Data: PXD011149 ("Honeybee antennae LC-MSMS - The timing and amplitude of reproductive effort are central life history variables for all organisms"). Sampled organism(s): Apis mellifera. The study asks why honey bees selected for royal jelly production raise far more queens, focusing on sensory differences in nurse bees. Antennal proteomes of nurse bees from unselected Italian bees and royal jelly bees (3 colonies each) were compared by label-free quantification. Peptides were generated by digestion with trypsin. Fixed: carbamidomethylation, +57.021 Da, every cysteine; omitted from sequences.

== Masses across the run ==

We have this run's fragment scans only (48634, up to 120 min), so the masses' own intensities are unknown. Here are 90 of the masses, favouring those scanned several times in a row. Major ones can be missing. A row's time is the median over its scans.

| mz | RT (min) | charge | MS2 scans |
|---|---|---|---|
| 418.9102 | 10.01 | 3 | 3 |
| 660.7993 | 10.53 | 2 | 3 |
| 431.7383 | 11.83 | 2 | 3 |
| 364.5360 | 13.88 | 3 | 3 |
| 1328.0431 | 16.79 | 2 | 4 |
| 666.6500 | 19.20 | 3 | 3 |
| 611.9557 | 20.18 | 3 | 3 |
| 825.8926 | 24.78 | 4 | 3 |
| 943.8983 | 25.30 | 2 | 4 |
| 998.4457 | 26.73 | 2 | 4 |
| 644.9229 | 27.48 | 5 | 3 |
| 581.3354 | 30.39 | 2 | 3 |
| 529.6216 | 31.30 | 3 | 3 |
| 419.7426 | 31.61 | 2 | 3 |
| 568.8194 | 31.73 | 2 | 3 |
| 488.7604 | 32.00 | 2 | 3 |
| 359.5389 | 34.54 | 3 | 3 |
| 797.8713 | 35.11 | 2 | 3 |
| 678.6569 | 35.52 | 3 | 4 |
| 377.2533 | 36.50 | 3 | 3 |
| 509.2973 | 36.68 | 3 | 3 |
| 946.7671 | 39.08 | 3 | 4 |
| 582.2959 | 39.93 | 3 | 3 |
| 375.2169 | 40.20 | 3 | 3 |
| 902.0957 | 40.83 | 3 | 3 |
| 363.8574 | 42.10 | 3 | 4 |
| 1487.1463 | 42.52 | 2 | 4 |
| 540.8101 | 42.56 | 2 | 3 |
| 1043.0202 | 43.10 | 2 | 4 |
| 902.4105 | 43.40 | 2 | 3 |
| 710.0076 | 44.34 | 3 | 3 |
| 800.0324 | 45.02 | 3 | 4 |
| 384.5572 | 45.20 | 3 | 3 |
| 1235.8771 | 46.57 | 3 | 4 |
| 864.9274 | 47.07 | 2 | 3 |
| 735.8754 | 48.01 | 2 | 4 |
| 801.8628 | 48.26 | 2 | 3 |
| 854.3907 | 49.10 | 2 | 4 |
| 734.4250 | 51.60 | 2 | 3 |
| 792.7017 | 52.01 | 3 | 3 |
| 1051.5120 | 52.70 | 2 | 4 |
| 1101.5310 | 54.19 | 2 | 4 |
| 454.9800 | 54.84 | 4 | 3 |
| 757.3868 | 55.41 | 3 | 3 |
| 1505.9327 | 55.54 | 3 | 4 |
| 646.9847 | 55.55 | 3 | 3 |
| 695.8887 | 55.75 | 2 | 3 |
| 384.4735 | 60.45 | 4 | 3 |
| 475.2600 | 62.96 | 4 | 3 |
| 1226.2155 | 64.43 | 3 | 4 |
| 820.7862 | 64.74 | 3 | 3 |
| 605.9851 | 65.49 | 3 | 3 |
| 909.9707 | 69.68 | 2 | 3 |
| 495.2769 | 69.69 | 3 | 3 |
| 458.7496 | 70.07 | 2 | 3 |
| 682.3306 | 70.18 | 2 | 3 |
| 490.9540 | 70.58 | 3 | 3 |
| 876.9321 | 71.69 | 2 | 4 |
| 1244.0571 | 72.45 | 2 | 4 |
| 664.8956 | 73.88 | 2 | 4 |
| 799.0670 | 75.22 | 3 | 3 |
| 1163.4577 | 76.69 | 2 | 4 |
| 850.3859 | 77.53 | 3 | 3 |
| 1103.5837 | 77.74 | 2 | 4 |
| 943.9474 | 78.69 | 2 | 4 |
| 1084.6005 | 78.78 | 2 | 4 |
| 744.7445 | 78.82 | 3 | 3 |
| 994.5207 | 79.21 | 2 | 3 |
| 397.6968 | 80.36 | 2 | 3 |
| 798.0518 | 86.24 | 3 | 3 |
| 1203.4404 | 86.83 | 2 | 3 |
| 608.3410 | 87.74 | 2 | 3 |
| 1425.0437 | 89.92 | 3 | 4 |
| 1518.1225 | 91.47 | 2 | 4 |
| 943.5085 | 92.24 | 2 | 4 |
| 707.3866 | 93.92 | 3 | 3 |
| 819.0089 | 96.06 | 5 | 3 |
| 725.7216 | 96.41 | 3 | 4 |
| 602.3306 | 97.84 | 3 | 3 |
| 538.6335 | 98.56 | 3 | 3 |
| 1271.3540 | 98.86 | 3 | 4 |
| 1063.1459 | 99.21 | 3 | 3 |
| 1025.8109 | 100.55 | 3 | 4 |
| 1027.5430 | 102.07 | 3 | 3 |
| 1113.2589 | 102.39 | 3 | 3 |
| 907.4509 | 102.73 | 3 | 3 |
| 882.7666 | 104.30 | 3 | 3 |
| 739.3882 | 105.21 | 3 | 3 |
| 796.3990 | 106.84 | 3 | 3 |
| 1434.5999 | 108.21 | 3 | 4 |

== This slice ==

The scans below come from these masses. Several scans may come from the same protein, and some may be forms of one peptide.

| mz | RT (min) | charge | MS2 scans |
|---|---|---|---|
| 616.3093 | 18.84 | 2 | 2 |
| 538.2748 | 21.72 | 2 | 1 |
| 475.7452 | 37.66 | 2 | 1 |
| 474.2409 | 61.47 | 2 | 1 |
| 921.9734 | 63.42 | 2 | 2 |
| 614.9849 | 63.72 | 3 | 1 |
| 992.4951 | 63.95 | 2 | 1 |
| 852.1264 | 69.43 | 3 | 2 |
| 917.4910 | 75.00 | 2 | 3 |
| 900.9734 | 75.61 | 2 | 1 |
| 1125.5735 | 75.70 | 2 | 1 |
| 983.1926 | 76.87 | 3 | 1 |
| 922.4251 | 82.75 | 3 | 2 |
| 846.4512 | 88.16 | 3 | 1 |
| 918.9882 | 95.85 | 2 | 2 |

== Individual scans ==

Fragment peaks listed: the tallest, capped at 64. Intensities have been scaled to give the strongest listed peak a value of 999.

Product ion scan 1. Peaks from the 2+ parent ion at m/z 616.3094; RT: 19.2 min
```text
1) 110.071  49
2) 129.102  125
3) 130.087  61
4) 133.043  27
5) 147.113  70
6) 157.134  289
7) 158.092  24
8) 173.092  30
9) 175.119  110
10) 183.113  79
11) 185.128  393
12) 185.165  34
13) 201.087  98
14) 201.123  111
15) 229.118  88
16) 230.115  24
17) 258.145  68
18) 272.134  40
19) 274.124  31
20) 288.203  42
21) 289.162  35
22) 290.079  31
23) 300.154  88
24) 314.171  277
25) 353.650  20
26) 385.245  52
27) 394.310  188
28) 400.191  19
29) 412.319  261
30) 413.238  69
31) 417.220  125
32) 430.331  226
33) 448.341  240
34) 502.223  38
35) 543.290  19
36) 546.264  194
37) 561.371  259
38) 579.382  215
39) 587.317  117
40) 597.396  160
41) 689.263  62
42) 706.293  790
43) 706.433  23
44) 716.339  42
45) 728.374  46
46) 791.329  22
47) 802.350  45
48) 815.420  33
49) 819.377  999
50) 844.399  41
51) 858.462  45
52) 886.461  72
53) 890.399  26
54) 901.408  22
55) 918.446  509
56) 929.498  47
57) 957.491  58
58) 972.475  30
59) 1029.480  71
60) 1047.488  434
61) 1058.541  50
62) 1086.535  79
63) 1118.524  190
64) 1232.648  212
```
Peaks accounted for:
- 133.043: imm. C(cam)
- 157.134: a2
- 158.092: y1-NH3
- 173.092: AE-CO internal
- 175.119: y1
- 185.128: b2
- 201.087: AE internal
- 201.123: EV-CO internal
- 229.118: EV internal
- 272.134: y2-NH3
- 274.124: LC internal
- 289.162: y2
- 290.079: CE internal
- 300.154: AEV internal
- 314.171: b3
- 353.650: y5++
- 385.245: a4
- 400.191: y3-NH3
- 413.238: b4
- 417.220: y3
- 546.264: y4
- 689.263: y5-NH3
- 706.293: y5
- 802.350: y6-NH3
- 819.377: y6
- 918.446: y7
- 1029.480: y8-H2O
- 1047.488: y8
- 1118.524: y9
Plausible peptides:
1. LAEVLCEQNR	99%
Protein: Uncharacterized peptidase C1-like protein F26E4.3 isoform X1 (409789, A0A7M7IFF5)
Probably mixed in: DRETIISAAEK [z=2] - y1 147.113, b4 502.223, b7 815.420, b8 886.461, b10 1086.535

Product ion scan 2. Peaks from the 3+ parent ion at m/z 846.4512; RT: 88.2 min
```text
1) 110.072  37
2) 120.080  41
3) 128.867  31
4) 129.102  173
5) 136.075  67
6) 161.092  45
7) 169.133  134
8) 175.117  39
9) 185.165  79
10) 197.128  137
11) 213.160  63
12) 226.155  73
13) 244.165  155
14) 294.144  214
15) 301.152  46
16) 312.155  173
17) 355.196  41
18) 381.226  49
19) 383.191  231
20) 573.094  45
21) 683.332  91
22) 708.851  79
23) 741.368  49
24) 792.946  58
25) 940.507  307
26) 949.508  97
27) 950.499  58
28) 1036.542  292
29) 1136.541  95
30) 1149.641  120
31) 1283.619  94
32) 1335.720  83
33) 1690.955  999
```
Peaks accounted for:
- 110.072: imm. H
- 129.102: y1-H2O
- 136.075: imm. Y
- 226.155: y2-H2O
- 244.165: y2
- 294.144: b3-H2O
- 301.152: SNV internal
- 312.155: b3
- 355.196: a4
- 381.226: y3
- 383.191: b4
- 683.332: b7
- 949.508: y9
- 1036.542: y10
- 1149.641: y11
- 1335.720: y13
Plausible peptides:
1. (pyro)-QTVASNVLVGSYSVLSNQGGLVHPK	90%
Protein: Eukaryotic translation initiation factor 6 (408573, A0A7M7R4N6)

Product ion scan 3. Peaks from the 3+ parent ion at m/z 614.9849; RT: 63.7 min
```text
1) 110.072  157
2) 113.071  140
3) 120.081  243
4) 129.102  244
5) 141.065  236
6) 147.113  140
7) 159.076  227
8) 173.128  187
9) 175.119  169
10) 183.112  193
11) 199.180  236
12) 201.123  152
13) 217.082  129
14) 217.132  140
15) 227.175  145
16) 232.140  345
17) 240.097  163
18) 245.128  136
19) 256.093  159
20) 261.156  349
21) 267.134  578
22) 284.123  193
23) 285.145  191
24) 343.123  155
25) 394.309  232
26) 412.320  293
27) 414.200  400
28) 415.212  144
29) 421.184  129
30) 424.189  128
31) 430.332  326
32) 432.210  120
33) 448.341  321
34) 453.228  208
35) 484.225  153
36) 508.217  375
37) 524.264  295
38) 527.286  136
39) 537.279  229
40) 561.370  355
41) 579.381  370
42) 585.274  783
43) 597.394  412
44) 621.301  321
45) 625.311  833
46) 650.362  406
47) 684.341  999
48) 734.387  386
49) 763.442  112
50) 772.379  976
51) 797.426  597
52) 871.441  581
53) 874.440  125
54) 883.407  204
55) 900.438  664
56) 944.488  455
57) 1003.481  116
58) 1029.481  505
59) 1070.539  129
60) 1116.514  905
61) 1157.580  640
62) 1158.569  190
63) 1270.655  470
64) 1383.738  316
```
Peaks accounted for:
- 110.072: imm. H
- 129.102: y1-H2O
- 141.065: b2-H2O
- 147.113: y1
- 159.076: b2
- 256.093: b3-H2O
- 261.156: y2
- 343.123: b4-H2O
- 421.184: y3
- 508.217: y4
- 621.301: y5
- 734.387: y6
- 871.441: y7
- 1070.539: y9
- 1157.580: y10
- 1270.655: y11
- 1383.738: y12
Plausible peptides:
1. GTDSVLLSAQHLLSCNK	99%
Protein: Uncharacterized peptidase C1-like protein F26E4.3 isoform X1 (409789, A0A7M7IFF5)

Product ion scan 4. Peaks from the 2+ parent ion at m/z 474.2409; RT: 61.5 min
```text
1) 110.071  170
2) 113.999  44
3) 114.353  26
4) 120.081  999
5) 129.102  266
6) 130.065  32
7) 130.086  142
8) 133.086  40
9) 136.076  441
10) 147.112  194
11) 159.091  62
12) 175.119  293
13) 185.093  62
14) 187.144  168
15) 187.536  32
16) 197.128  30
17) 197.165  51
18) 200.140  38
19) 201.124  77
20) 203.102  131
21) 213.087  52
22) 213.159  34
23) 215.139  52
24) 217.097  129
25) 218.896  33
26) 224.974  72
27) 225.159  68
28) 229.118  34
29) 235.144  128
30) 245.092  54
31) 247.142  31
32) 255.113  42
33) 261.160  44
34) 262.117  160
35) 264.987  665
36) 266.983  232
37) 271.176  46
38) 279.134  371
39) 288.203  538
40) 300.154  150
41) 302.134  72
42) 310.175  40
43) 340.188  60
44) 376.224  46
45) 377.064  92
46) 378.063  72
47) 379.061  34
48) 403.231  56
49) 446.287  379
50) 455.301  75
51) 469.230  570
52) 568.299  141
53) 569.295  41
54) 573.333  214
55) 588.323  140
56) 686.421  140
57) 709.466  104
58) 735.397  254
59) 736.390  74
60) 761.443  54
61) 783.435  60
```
Peaks accounted for:
- 120.081: imm. F
- 159.091: imm. W
- 175.119: y1
- 185.093: a2
- 213.087: b2
- 271.176: y2-NH3
- 288.203: y2
- 588.323: y4
- 735.397: y5
Plausible peptides:
1. DPFNWIR	40%
2. another sequence or form	60%
Protein: Apoptosis-inducing factor 3 isoform X1 (LOC413958, A0A7M7LMJ3), if the peptide is right

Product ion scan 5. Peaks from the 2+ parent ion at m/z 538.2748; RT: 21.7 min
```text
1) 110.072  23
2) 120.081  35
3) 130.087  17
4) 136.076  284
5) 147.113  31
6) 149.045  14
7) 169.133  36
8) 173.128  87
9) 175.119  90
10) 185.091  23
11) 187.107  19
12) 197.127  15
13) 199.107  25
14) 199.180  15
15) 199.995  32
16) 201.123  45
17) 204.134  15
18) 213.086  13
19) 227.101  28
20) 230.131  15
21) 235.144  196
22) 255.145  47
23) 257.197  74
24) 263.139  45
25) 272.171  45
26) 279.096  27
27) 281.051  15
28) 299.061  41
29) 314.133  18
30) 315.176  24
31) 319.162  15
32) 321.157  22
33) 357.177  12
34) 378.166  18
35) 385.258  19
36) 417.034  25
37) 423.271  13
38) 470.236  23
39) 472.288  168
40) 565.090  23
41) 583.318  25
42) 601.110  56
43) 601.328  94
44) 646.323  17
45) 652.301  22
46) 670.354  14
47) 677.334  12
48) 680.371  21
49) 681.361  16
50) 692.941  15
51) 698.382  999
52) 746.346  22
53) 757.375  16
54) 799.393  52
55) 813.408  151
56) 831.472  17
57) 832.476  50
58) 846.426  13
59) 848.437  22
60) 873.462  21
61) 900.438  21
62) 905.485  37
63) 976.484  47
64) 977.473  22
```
Peaks accounted for:
- 136.076: imm. Y
- 173.128: SL-CO internal
- 175.119: y1
- 185.091: DP-CO internal
- 199.107: PE-CO internal
- 201.123: SL internal
- 213.086: DP internal
- 227.101: PE internal
- 235.144: a2
- 255.145: y2-NH3
- 263.139: b2
- 272.171: y2
- 279.096: YD internal
- 314.133: PES internal
- 378.166: b3
- 385.258: y3
- 472.288: y4
- 583.318: y5-H2O
- 601.328: y5
- 680.371: y6-H2O
- 681.361: y6-NH3
- 698.382: y6
- 813.408: y7
- 976.484: y8
Plausible peptides:
1. VYDPESLPR	99%
Protein: Uncharacterized peptidase C1-like protein F26E4.3 isoform X1 (409789, A0A7M7IFF5)

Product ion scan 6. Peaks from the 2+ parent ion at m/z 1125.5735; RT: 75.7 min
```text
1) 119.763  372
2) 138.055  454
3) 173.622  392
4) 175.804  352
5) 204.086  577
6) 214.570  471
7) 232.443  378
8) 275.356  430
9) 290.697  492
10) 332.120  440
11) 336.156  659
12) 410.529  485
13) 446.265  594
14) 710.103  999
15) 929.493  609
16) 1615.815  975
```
Peaks accounted for:
- 336.156: b3
- 446.265: y4
- 1615.815: y15
Plausible peptides:
1. SFTLWPSQLSTVTNNQPTTK	55%
2. another sequence or form	45%
Protein: Ran-binding protein 3 isoform X1 (LOC724785, A0A7M7FY12), if the peptide is right

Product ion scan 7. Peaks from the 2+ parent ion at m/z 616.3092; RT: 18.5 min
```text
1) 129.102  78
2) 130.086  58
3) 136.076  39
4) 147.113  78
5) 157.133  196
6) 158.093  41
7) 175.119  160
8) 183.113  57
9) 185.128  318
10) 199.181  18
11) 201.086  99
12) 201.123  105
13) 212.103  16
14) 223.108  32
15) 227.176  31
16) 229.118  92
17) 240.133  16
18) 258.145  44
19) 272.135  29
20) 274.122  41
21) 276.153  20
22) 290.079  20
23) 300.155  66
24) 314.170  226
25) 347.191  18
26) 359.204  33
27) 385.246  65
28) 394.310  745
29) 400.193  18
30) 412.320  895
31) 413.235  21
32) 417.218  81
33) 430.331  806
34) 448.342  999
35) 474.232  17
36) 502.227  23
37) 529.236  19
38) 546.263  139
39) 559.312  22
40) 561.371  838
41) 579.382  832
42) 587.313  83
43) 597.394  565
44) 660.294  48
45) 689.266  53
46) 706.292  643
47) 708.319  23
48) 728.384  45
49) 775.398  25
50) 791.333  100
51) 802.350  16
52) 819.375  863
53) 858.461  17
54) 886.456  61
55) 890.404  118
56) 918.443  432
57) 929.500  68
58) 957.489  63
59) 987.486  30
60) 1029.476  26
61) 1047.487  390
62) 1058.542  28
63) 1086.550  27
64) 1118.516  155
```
Same precursor as scan 1. Shared peaks include scan 1's y1, y3, y4, y5, y6, y7, y8 and y9.
Peaks accounted for:
- 157.133: a2
- 158.093: y1-NH3
- 175.119: y1
- 185.128: b2
- 272.135: y2-NH3
- 300.155: AEV internal
- 314.170: b3
- 385.246: a4
- 400.193: y3-NH3
- 413.235: b4
- 417.218: y3
- 529.236: y4-NH3
- 546.263: y4
- 689.266: y5-NH3
- 706.292: y5
- 802.350: y6-NH3
- 819.375: y6
- 918.443: y7
- 1029.476: y8-H2O
- 1047.487: y8
- 1118.516: y9
Plausible peptides:
1. LAEVLCEQNR	99%
Protein: Uncharacterized peptidase C1-like protein F26E4.3 isoform X1 (409789, A0A7M7IFF5)

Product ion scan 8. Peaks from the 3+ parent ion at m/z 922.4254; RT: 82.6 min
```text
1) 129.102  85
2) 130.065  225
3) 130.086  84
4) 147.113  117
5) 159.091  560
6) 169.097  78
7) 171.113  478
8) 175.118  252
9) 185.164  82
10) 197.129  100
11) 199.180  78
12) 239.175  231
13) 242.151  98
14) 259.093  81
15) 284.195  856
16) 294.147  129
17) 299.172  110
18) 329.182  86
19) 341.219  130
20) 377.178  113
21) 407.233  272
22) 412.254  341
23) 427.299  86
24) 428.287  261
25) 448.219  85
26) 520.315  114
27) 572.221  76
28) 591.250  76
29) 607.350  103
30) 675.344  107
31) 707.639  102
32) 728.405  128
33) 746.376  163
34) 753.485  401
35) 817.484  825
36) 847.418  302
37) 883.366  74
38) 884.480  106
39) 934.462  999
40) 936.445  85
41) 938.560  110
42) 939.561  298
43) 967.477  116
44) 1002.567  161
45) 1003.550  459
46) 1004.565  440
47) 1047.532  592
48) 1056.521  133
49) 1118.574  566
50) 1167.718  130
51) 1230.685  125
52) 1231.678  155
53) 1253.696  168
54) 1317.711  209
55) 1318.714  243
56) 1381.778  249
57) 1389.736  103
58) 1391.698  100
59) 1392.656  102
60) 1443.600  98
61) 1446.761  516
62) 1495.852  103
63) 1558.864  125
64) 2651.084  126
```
Peaks accounted for:
- 159.091: imm. W
- 175.118: y1
- 242.151: b2
- 299.172: AQV internal
- 329.182: b3
- 377.178: y3
- 448.219: y4
- 675.344: y6
- 746.376: y7
- 847.418: y8
- 883.366: b9-NH3
- 934.462: y9
- 1047.532: y10
- 1118.574: y11
- 1391.698: y13
- 1443.600: b14-H2O
Plausible peptides:
1. QISGVDDQGWCGASWAISTAQVASDR	90%
Protein: Uncharacterized peptidase C1-like protein F26E4.3 isoform X1 (409789, A0A7M7IFF5)

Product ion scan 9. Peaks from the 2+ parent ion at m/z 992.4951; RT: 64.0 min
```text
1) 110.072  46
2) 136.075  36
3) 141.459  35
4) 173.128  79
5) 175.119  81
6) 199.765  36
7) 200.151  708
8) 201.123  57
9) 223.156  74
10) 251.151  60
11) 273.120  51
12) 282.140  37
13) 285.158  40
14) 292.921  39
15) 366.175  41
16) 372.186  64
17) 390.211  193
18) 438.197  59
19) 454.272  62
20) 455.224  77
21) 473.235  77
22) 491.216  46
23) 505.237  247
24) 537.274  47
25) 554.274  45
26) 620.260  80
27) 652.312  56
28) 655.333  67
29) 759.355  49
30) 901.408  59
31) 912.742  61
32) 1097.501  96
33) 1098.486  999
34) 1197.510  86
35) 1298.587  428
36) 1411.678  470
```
Peaks accounted for: none
Plausible peptides: no confident match

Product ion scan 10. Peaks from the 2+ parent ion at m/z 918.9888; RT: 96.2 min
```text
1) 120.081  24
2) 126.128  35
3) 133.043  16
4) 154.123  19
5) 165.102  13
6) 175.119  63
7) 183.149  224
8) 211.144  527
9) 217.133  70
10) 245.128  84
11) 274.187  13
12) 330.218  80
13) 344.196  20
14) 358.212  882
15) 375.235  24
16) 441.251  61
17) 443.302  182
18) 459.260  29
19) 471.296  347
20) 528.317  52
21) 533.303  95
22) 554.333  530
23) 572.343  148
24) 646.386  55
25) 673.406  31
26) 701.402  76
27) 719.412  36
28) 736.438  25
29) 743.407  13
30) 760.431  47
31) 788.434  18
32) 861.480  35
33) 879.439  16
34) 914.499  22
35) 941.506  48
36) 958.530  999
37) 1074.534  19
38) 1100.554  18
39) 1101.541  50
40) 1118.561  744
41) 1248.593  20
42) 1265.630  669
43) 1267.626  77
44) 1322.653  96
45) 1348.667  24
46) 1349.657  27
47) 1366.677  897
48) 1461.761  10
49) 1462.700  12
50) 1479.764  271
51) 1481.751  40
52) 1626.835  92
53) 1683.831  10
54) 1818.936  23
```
Peaks accounted for: none
Plausible peptides: unknown

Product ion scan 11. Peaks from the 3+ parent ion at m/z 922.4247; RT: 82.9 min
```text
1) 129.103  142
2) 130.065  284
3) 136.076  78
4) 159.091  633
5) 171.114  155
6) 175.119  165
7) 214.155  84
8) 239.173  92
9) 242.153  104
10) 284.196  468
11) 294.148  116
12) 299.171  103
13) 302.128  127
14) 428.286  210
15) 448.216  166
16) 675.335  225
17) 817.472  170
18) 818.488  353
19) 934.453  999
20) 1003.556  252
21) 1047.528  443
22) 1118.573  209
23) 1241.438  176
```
Same precursor as scan 8 and at about the same time. The peaks in common include that scan's b2, y1, y4, y6, y9, y10 and y11.
Peaks accounted for:
- 159.091: imm. W
- 171.114: VA internal
- 175.119: y1
- 214.155: a2
- 242.153: b2
- 299.171: AQV internal
- 448.216: y4
- 675.335: y6
- 934.453: y9
- 1047.528: y10
- 1118.573: y11
Plausible peptides:
1. QISGVDDQGWCGASWAISTAQVASDR	90%
Protein: Uncharacterized peptidase C1-like protein F26E4.3 isoform X1 (409789, A0A7M7IFF5)

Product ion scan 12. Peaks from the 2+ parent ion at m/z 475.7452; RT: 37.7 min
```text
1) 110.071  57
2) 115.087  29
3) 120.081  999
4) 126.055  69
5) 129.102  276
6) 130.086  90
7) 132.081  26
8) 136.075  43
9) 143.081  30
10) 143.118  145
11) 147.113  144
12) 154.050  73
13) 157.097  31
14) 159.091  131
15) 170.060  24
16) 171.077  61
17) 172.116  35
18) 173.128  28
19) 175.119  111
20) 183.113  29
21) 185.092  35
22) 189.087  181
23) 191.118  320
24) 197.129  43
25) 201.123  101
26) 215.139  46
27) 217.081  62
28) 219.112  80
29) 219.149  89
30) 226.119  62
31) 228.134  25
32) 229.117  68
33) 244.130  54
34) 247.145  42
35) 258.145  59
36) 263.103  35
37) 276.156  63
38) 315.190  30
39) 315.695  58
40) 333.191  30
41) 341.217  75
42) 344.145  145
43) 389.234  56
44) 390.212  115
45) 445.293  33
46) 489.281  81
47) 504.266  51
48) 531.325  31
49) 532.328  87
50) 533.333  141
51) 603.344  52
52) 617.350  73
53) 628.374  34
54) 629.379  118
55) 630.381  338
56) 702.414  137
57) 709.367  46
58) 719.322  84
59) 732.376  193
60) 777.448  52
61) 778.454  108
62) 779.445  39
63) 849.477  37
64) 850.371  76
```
Peaks accounted for:
- 120.081: imm. F
- 129.102: y1-H2O
- 130.086: y1-NH3
- 147.113: y1
- 191.118: a2
- 219.112: b2
- 258.145: y2-H2O
- 276.156: y2
- 344.145: DLD internal
- 504.266: y4
- 617.350: y5
- 732.376: y6
Plausible peptides:
1. AFDLDIEK	99%
Protein: Apoptosis-inducing factor 3 isoform X1 (LOC413958, A0A7M7LMJ3)

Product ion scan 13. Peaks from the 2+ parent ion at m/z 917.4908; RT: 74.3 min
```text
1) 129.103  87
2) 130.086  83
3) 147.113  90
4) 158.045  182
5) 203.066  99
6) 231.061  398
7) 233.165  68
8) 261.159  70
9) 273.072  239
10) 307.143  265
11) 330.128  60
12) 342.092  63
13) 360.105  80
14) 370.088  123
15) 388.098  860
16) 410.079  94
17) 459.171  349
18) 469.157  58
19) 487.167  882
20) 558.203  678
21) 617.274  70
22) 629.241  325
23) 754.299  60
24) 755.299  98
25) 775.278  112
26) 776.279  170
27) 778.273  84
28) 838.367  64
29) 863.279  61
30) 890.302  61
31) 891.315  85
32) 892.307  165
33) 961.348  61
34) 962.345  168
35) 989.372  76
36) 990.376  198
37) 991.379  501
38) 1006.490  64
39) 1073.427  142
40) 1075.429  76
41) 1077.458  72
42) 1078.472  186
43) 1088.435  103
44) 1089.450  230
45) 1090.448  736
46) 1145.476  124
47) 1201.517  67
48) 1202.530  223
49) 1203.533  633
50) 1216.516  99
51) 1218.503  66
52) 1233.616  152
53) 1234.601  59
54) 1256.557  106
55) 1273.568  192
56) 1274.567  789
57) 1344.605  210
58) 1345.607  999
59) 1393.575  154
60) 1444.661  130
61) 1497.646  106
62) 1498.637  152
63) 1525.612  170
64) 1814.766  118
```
Peaks accounted for:
- 129.103: y1-H2O
- 130.086: y1-NH3
- 147.113: y1
- 233.165: a2
- 261.159: b2
- 1233.616: y10
Plausible peptides:
1. IFIGGLPNYLNEEQVK	60%
2. another sequence or form	40%
Protein: Splicing factor U2AF subunit (LOC550656, A0A7M7TFQ2), if the peptide is right

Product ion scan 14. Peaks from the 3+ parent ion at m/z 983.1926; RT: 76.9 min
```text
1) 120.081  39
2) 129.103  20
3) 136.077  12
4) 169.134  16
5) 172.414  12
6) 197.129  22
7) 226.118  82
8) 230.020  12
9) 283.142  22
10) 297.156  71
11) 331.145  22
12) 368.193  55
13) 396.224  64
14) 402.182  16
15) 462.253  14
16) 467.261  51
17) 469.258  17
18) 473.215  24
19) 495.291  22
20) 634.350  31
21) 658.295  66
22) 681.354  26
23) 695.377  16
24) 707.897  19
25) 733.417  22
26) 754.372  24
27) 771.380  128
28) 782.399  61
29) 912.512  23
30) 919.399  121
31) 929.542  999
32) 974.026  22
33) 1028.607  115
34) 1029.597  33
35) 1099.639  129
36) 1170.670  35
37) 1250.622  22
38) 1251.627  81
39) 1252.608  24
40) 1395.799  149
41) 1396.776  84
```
Peaks accounted for:
- 169.134: VP-CO internal
- 197.129: VP internal
- 226.118: PQ internal
- 283.142: PAN internal
- 297.156: PQA internal
- 331.145: b3
- 368.193: PQAA internal
- 396.224: GQIP internal
- 402.182: b4
- 467.261: PQAAV internal
- 473.215: b5
- 495.291: PANIV internal
- 634.350: y6
- 658.295: b7
- 733.417: y7
- 771.380: b8
- 912.512: y9-NH3
- 929.542: y9
- 1028.607: y10
- 1099.639: y11
- 1170.670: y12
- 1395.799: y14
Plausible peptides:
1. AMQAAGQIPANIVADTPQAAVPVVGSTITR	90%
Protein: Splicing factor U2AF subunit (LOC550656, A0A7M7TFQ2)

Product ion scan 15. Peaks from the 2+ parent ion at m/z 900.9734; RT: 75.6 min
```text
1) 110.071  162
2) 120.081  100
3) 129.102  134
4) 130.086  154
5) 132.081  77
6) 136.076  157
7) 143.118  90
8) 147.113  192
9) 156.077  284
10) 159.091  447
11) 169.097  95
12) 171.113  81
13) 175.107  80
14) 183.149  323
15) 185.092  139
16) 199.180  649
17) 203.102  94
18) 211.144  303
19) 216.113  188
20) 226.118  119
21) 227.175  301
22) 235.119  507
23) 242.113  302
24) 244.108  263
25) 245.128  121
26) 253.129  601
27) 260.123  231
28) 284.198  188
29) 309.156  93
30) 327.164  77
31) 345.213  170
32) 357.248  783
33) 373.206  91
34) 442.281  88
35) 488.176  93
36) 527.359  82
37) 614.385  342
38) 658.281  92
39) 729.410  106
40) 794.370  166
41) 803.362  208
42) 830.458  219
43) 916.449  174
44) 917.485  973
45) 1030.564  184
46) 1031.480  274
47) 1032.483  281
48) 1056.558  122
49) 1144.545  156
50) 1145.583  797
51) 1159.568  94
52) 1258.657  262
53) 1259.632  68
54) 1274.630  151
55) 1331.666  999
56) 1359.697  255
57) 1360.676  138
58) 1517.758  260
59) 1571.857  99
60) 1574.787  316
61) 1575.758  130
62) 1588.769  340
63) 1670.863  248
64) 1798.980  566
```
Peaks accounted for:
- 129.102: y1-H2O
- 130.086: y1-NH3
- 143.118: IG-CO internal
- 147.113: y1
- 159.091: imm. W
- 171.113: IG internal
- 183.149: LP-CO internal
- 199.180: a2
- 211.144: LP internal
- 216.113: GW-CO internal
- 227.175: b2
- 244.108: GW internal
- 284.198: b3
- 357.248: y3
- 488.176: WGED internal
- 527.359: y5
- 614.385: y6
- 729.410: y7
- 830.458: y8
- 917.485: y9
- 1030.564: y10
- 1145.583: y11
- 1274.630: y12
- 1331.666: y13
- 1517.758: y14
- 1574.787: y15
Plausible peptides:
1. IIGWGEDISTDSGLPIK	99%
Protein: Uncharacterized peptidase C1-like protein F26E4.3 isoform X1 (409789, A0A7M7IFF5)

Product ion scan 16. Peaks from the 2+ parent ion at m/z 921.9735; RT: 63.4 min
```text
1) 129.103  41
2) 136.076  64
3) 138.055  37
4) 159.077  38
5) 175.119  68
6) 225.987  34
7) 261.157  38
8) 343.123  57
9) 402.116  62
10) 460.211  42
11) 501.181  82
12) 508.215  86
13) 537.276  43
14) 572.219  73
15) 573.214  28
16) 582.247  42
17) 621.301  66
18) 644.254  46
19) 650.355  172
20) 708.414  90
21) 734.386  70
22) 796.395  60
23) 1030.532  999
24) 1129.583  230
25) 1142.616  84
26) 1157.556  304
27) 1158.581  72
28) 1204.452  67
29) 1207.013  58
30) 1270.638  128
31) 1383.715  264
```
Same neutral mass as scan 3, in a different charge state and at about the same time. The peaks in common include scan 3's b2, y2, y4, y5, y6, y10, y11 and y12.
Peaks accounted for:
- 129.103: y1-H2O
- 159.077: b2
- 261.157: y2
- 343.123: b4-H2O
- 460.211: b5
- 508.215: y4
- 621.301: y5
- 734.386: y6
- 1157.556: y10
- 1270.638: y11
- 1383.715: y12
Plausible peptides:
1. GTDSVLLSAQHLLSCNK	99%
Protein: Uncharacterized peptidase C1-like protein F26E4.3 isoform X1 (409789, A0A7M7IFF5)

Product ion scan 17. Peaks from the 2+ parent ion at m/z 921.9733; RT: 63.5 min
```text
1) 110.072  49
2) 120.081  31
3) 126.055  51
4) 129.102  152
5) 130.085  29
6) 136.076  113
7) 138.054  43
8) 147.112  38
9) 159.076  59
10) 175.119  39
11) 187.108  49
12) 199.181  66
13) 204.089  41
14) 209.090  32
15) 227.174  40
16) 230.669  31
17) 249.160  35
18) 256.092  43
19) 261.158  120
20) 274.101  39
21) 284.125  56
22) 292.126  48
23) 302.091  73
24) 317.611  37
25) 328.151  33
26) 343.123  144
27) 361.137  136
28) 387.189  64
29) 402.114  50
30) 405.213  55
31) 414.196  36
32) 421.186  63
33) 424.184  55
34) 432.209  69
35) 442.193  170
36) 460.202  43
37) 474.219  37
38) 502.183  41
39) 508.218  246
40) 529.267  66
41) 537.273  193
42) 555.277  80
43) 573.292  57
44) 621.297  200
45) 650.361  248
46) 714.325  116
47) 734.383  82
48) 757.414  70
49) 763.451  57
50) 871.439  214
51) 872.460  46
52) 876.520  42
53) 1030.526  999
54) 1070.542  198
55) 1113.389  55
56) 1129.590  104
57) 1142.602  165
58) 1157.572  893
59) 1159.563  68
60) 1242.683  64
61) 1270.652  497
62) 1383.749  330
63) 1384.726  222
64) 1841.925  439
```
The same precursor as scan 16 and at about the same time. The peaks in common include scan 16's b2, b5, y2, y4, y5, y6, y10 and y11.
Peaks accounted for:
- 110.072: imm. H
- 129.102: y1-H2O
- 130.085: y1-NH3
- 147.112: y1
- 159.076: b2
- 187.108: SV internal
- 199.181: LL-CO internal
- 227.174: LL internal
- 256.092: b3-H2O
- 261.158: y2
- 274.101: b3
- 343.123: b4-H2O
- 361.137: b4
- 421.186: y3
- 432.209: a5
- 442.193: b5-H2O
- 460.202: b5
- 508.218: y4
- 555.277: b11++
- 573.292: b6
- 621.297: y5
- 734.383: y6
- 871.439: y7
- 1070.542: y9
- 1157.572: y10
- 1270.652: y11
- 1383.749: y12
Plausible peptides:
1. GTDSVLLSAQHLLSCNK	99%
Protein: Uncharacterized peptidase C1-like protein F26E4.3 isoform X1 (409789, A0A7M7IFF5)

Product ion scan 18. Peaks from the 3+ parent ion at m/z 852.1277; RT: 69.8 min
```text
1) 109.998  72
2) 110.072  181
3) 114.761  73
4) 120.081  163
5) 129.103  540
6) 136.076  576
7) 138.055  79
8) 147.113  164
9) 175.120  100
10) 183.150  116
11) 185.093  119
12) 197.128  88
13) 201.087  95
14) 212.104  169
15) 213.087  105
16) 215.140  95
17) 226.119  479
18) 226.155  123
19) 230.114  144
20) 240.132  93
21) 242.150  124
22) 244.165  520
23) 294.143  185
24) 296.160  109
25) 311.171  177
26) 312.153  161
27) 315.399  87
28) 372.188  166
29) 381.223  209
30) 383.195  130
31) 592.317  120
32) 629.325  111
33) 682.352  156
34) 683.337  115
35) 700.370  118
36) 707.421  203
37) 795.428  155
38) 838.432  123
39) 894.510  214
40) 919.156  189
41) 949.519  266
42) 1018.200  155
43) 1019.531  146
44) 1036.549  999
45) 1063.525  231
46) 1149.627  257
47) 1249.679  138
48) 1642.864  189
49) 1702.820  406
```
Compared with scan 2, the neutral mass is about 17.03 Da heavier. Recurring here: scan 2's y2, y3, y9, y10 and y11. Shifted by that mass: that scan's b7 to 700.370.
Peaks accounted for:
- 110.072: imm. H
- 129.103: y1-H2O
- 136.076: imm. Y
- 147.113: y1
- 212.104: b2-H2O
- 213.087: b2-NH3
- 226.155: y2-H2O
- 230.114: b2
- 244.165: y2
- 311.171: b3-H2O
- 312.153: b3-NH3
- 372.188: VASN internal
- 381.223: y3
- 383.195: b4-NH3
- 682.352: b7-H2O
- 683.337: b7-NH3
- 700.370: b7
- 707.421: y7
- 795.428: b8-H2O
- 894.510: b9-H2O
- 949.519: y9
- 1019.531: y10-NH3
- 1036.549: y10
- 1149.627: y11
- 1642.864: y16
Plausible peptides:
1. QTVASNVLVGSYSVLSNQGGLVHPK	90%
Protein: Eukaryotic translation initiation factor 6 (408573, A0A7M7R4N6)

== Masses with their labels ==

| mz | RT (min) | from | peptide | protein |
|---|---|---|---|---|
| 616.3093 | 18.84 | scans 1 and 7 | LAEVLCEQNR | Uncharacterized peptidase C1-like protein F26E4.3 isoform X1 (A0A7M7IFF5) |
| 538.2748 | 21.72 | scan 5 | VYDPESLPR | Uncharacterized peptidase C1-like protein F26E4.3 isoform X1 (A0A7M7IFF5) |
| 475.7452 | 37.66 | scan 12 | AFDLDIEK | Apoptosis-inducing factor 3 isoform X1 (A0A7M7LMJ3) |
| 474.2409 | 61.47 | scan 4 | DPFNWIR (only a guess) | Apoptosis-inducing factor 3 isoform X1 (A0A7M7LMJ3), if the peptide is right |
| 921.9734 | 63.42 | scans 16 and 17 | GTDSVLLSAQHLLSCNK | Uncharacterized peptidase C1-like protein F26E4.3 isoform X1 (A0A7M7IFF5) |
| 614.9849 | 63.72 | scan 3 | GTDSVLLSAQHLLSCNK | Uncharacterized peptidase C1-like protein F26E4.3 isoform X1 (A0A7M7IFF5) |
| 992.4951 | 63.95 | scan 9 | unlabelled | - |
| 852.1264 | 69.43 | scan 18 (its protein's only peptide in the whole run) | QTVASNVLVGSYSVLSNQGGLVHPK | Eukaryotic translation initiation factor 6 (A0A7M7R4N6) (rests on one peptide) |
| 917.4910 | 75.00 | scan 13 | IFIGGLPNYLNEEQVK (uncertain) | Splicing factor U2AF subunit (A0A7M7TFQ2), if the peptide is right |
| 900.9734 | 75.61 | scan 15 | IIGWGEDISTDSGLPIK | Uncharacterized peptidase C1-like protein F26E4.3 isoform X1 (A0A7M7IFF5) |
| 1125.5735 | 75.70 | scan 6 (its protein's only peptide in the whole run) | SFTLWPSQLSTVTNNQPTTK (uncertain) | Ran-binding protein 3 isoform X1 (A0A7M7FY12), if the peptide is right (rests on one peptide) |
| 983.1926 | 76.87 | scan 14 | AMQAAGQIPANIVADTPQAAVPVVGSTITR | Splicing factor U2AF subunit (A0A7M7TFQ2) |
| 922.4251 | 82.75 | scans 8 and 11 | QISGVDDQGWCGASWAISTAQVASDR | Uncharacterized peptidase C1-like protein F26E4.3 isoform X1 (A0A7M7IFF5) |
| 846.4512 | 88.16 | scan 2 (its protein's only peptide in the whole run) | (pyro)-QTVASNVLVGSYSVLSNQGGLVHPK | Eukaryotic translation initiation factor 6 (A0A7M7R4N6) (rests on one peptide) |
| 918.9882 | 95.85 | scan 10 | unlabelled | - |

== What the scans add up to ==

- Scans 1, 3, 5, 7, 8, 11, 15, 16 and 17: 5 peptides of Uncharacterized peptidase C1-like protein F26E4.3 isoform X1 (409789, A0A7M7IFF5). These scans cover residues 142-151, 209-217, 228-253, 260-276 and 399-415 of its 457 residues.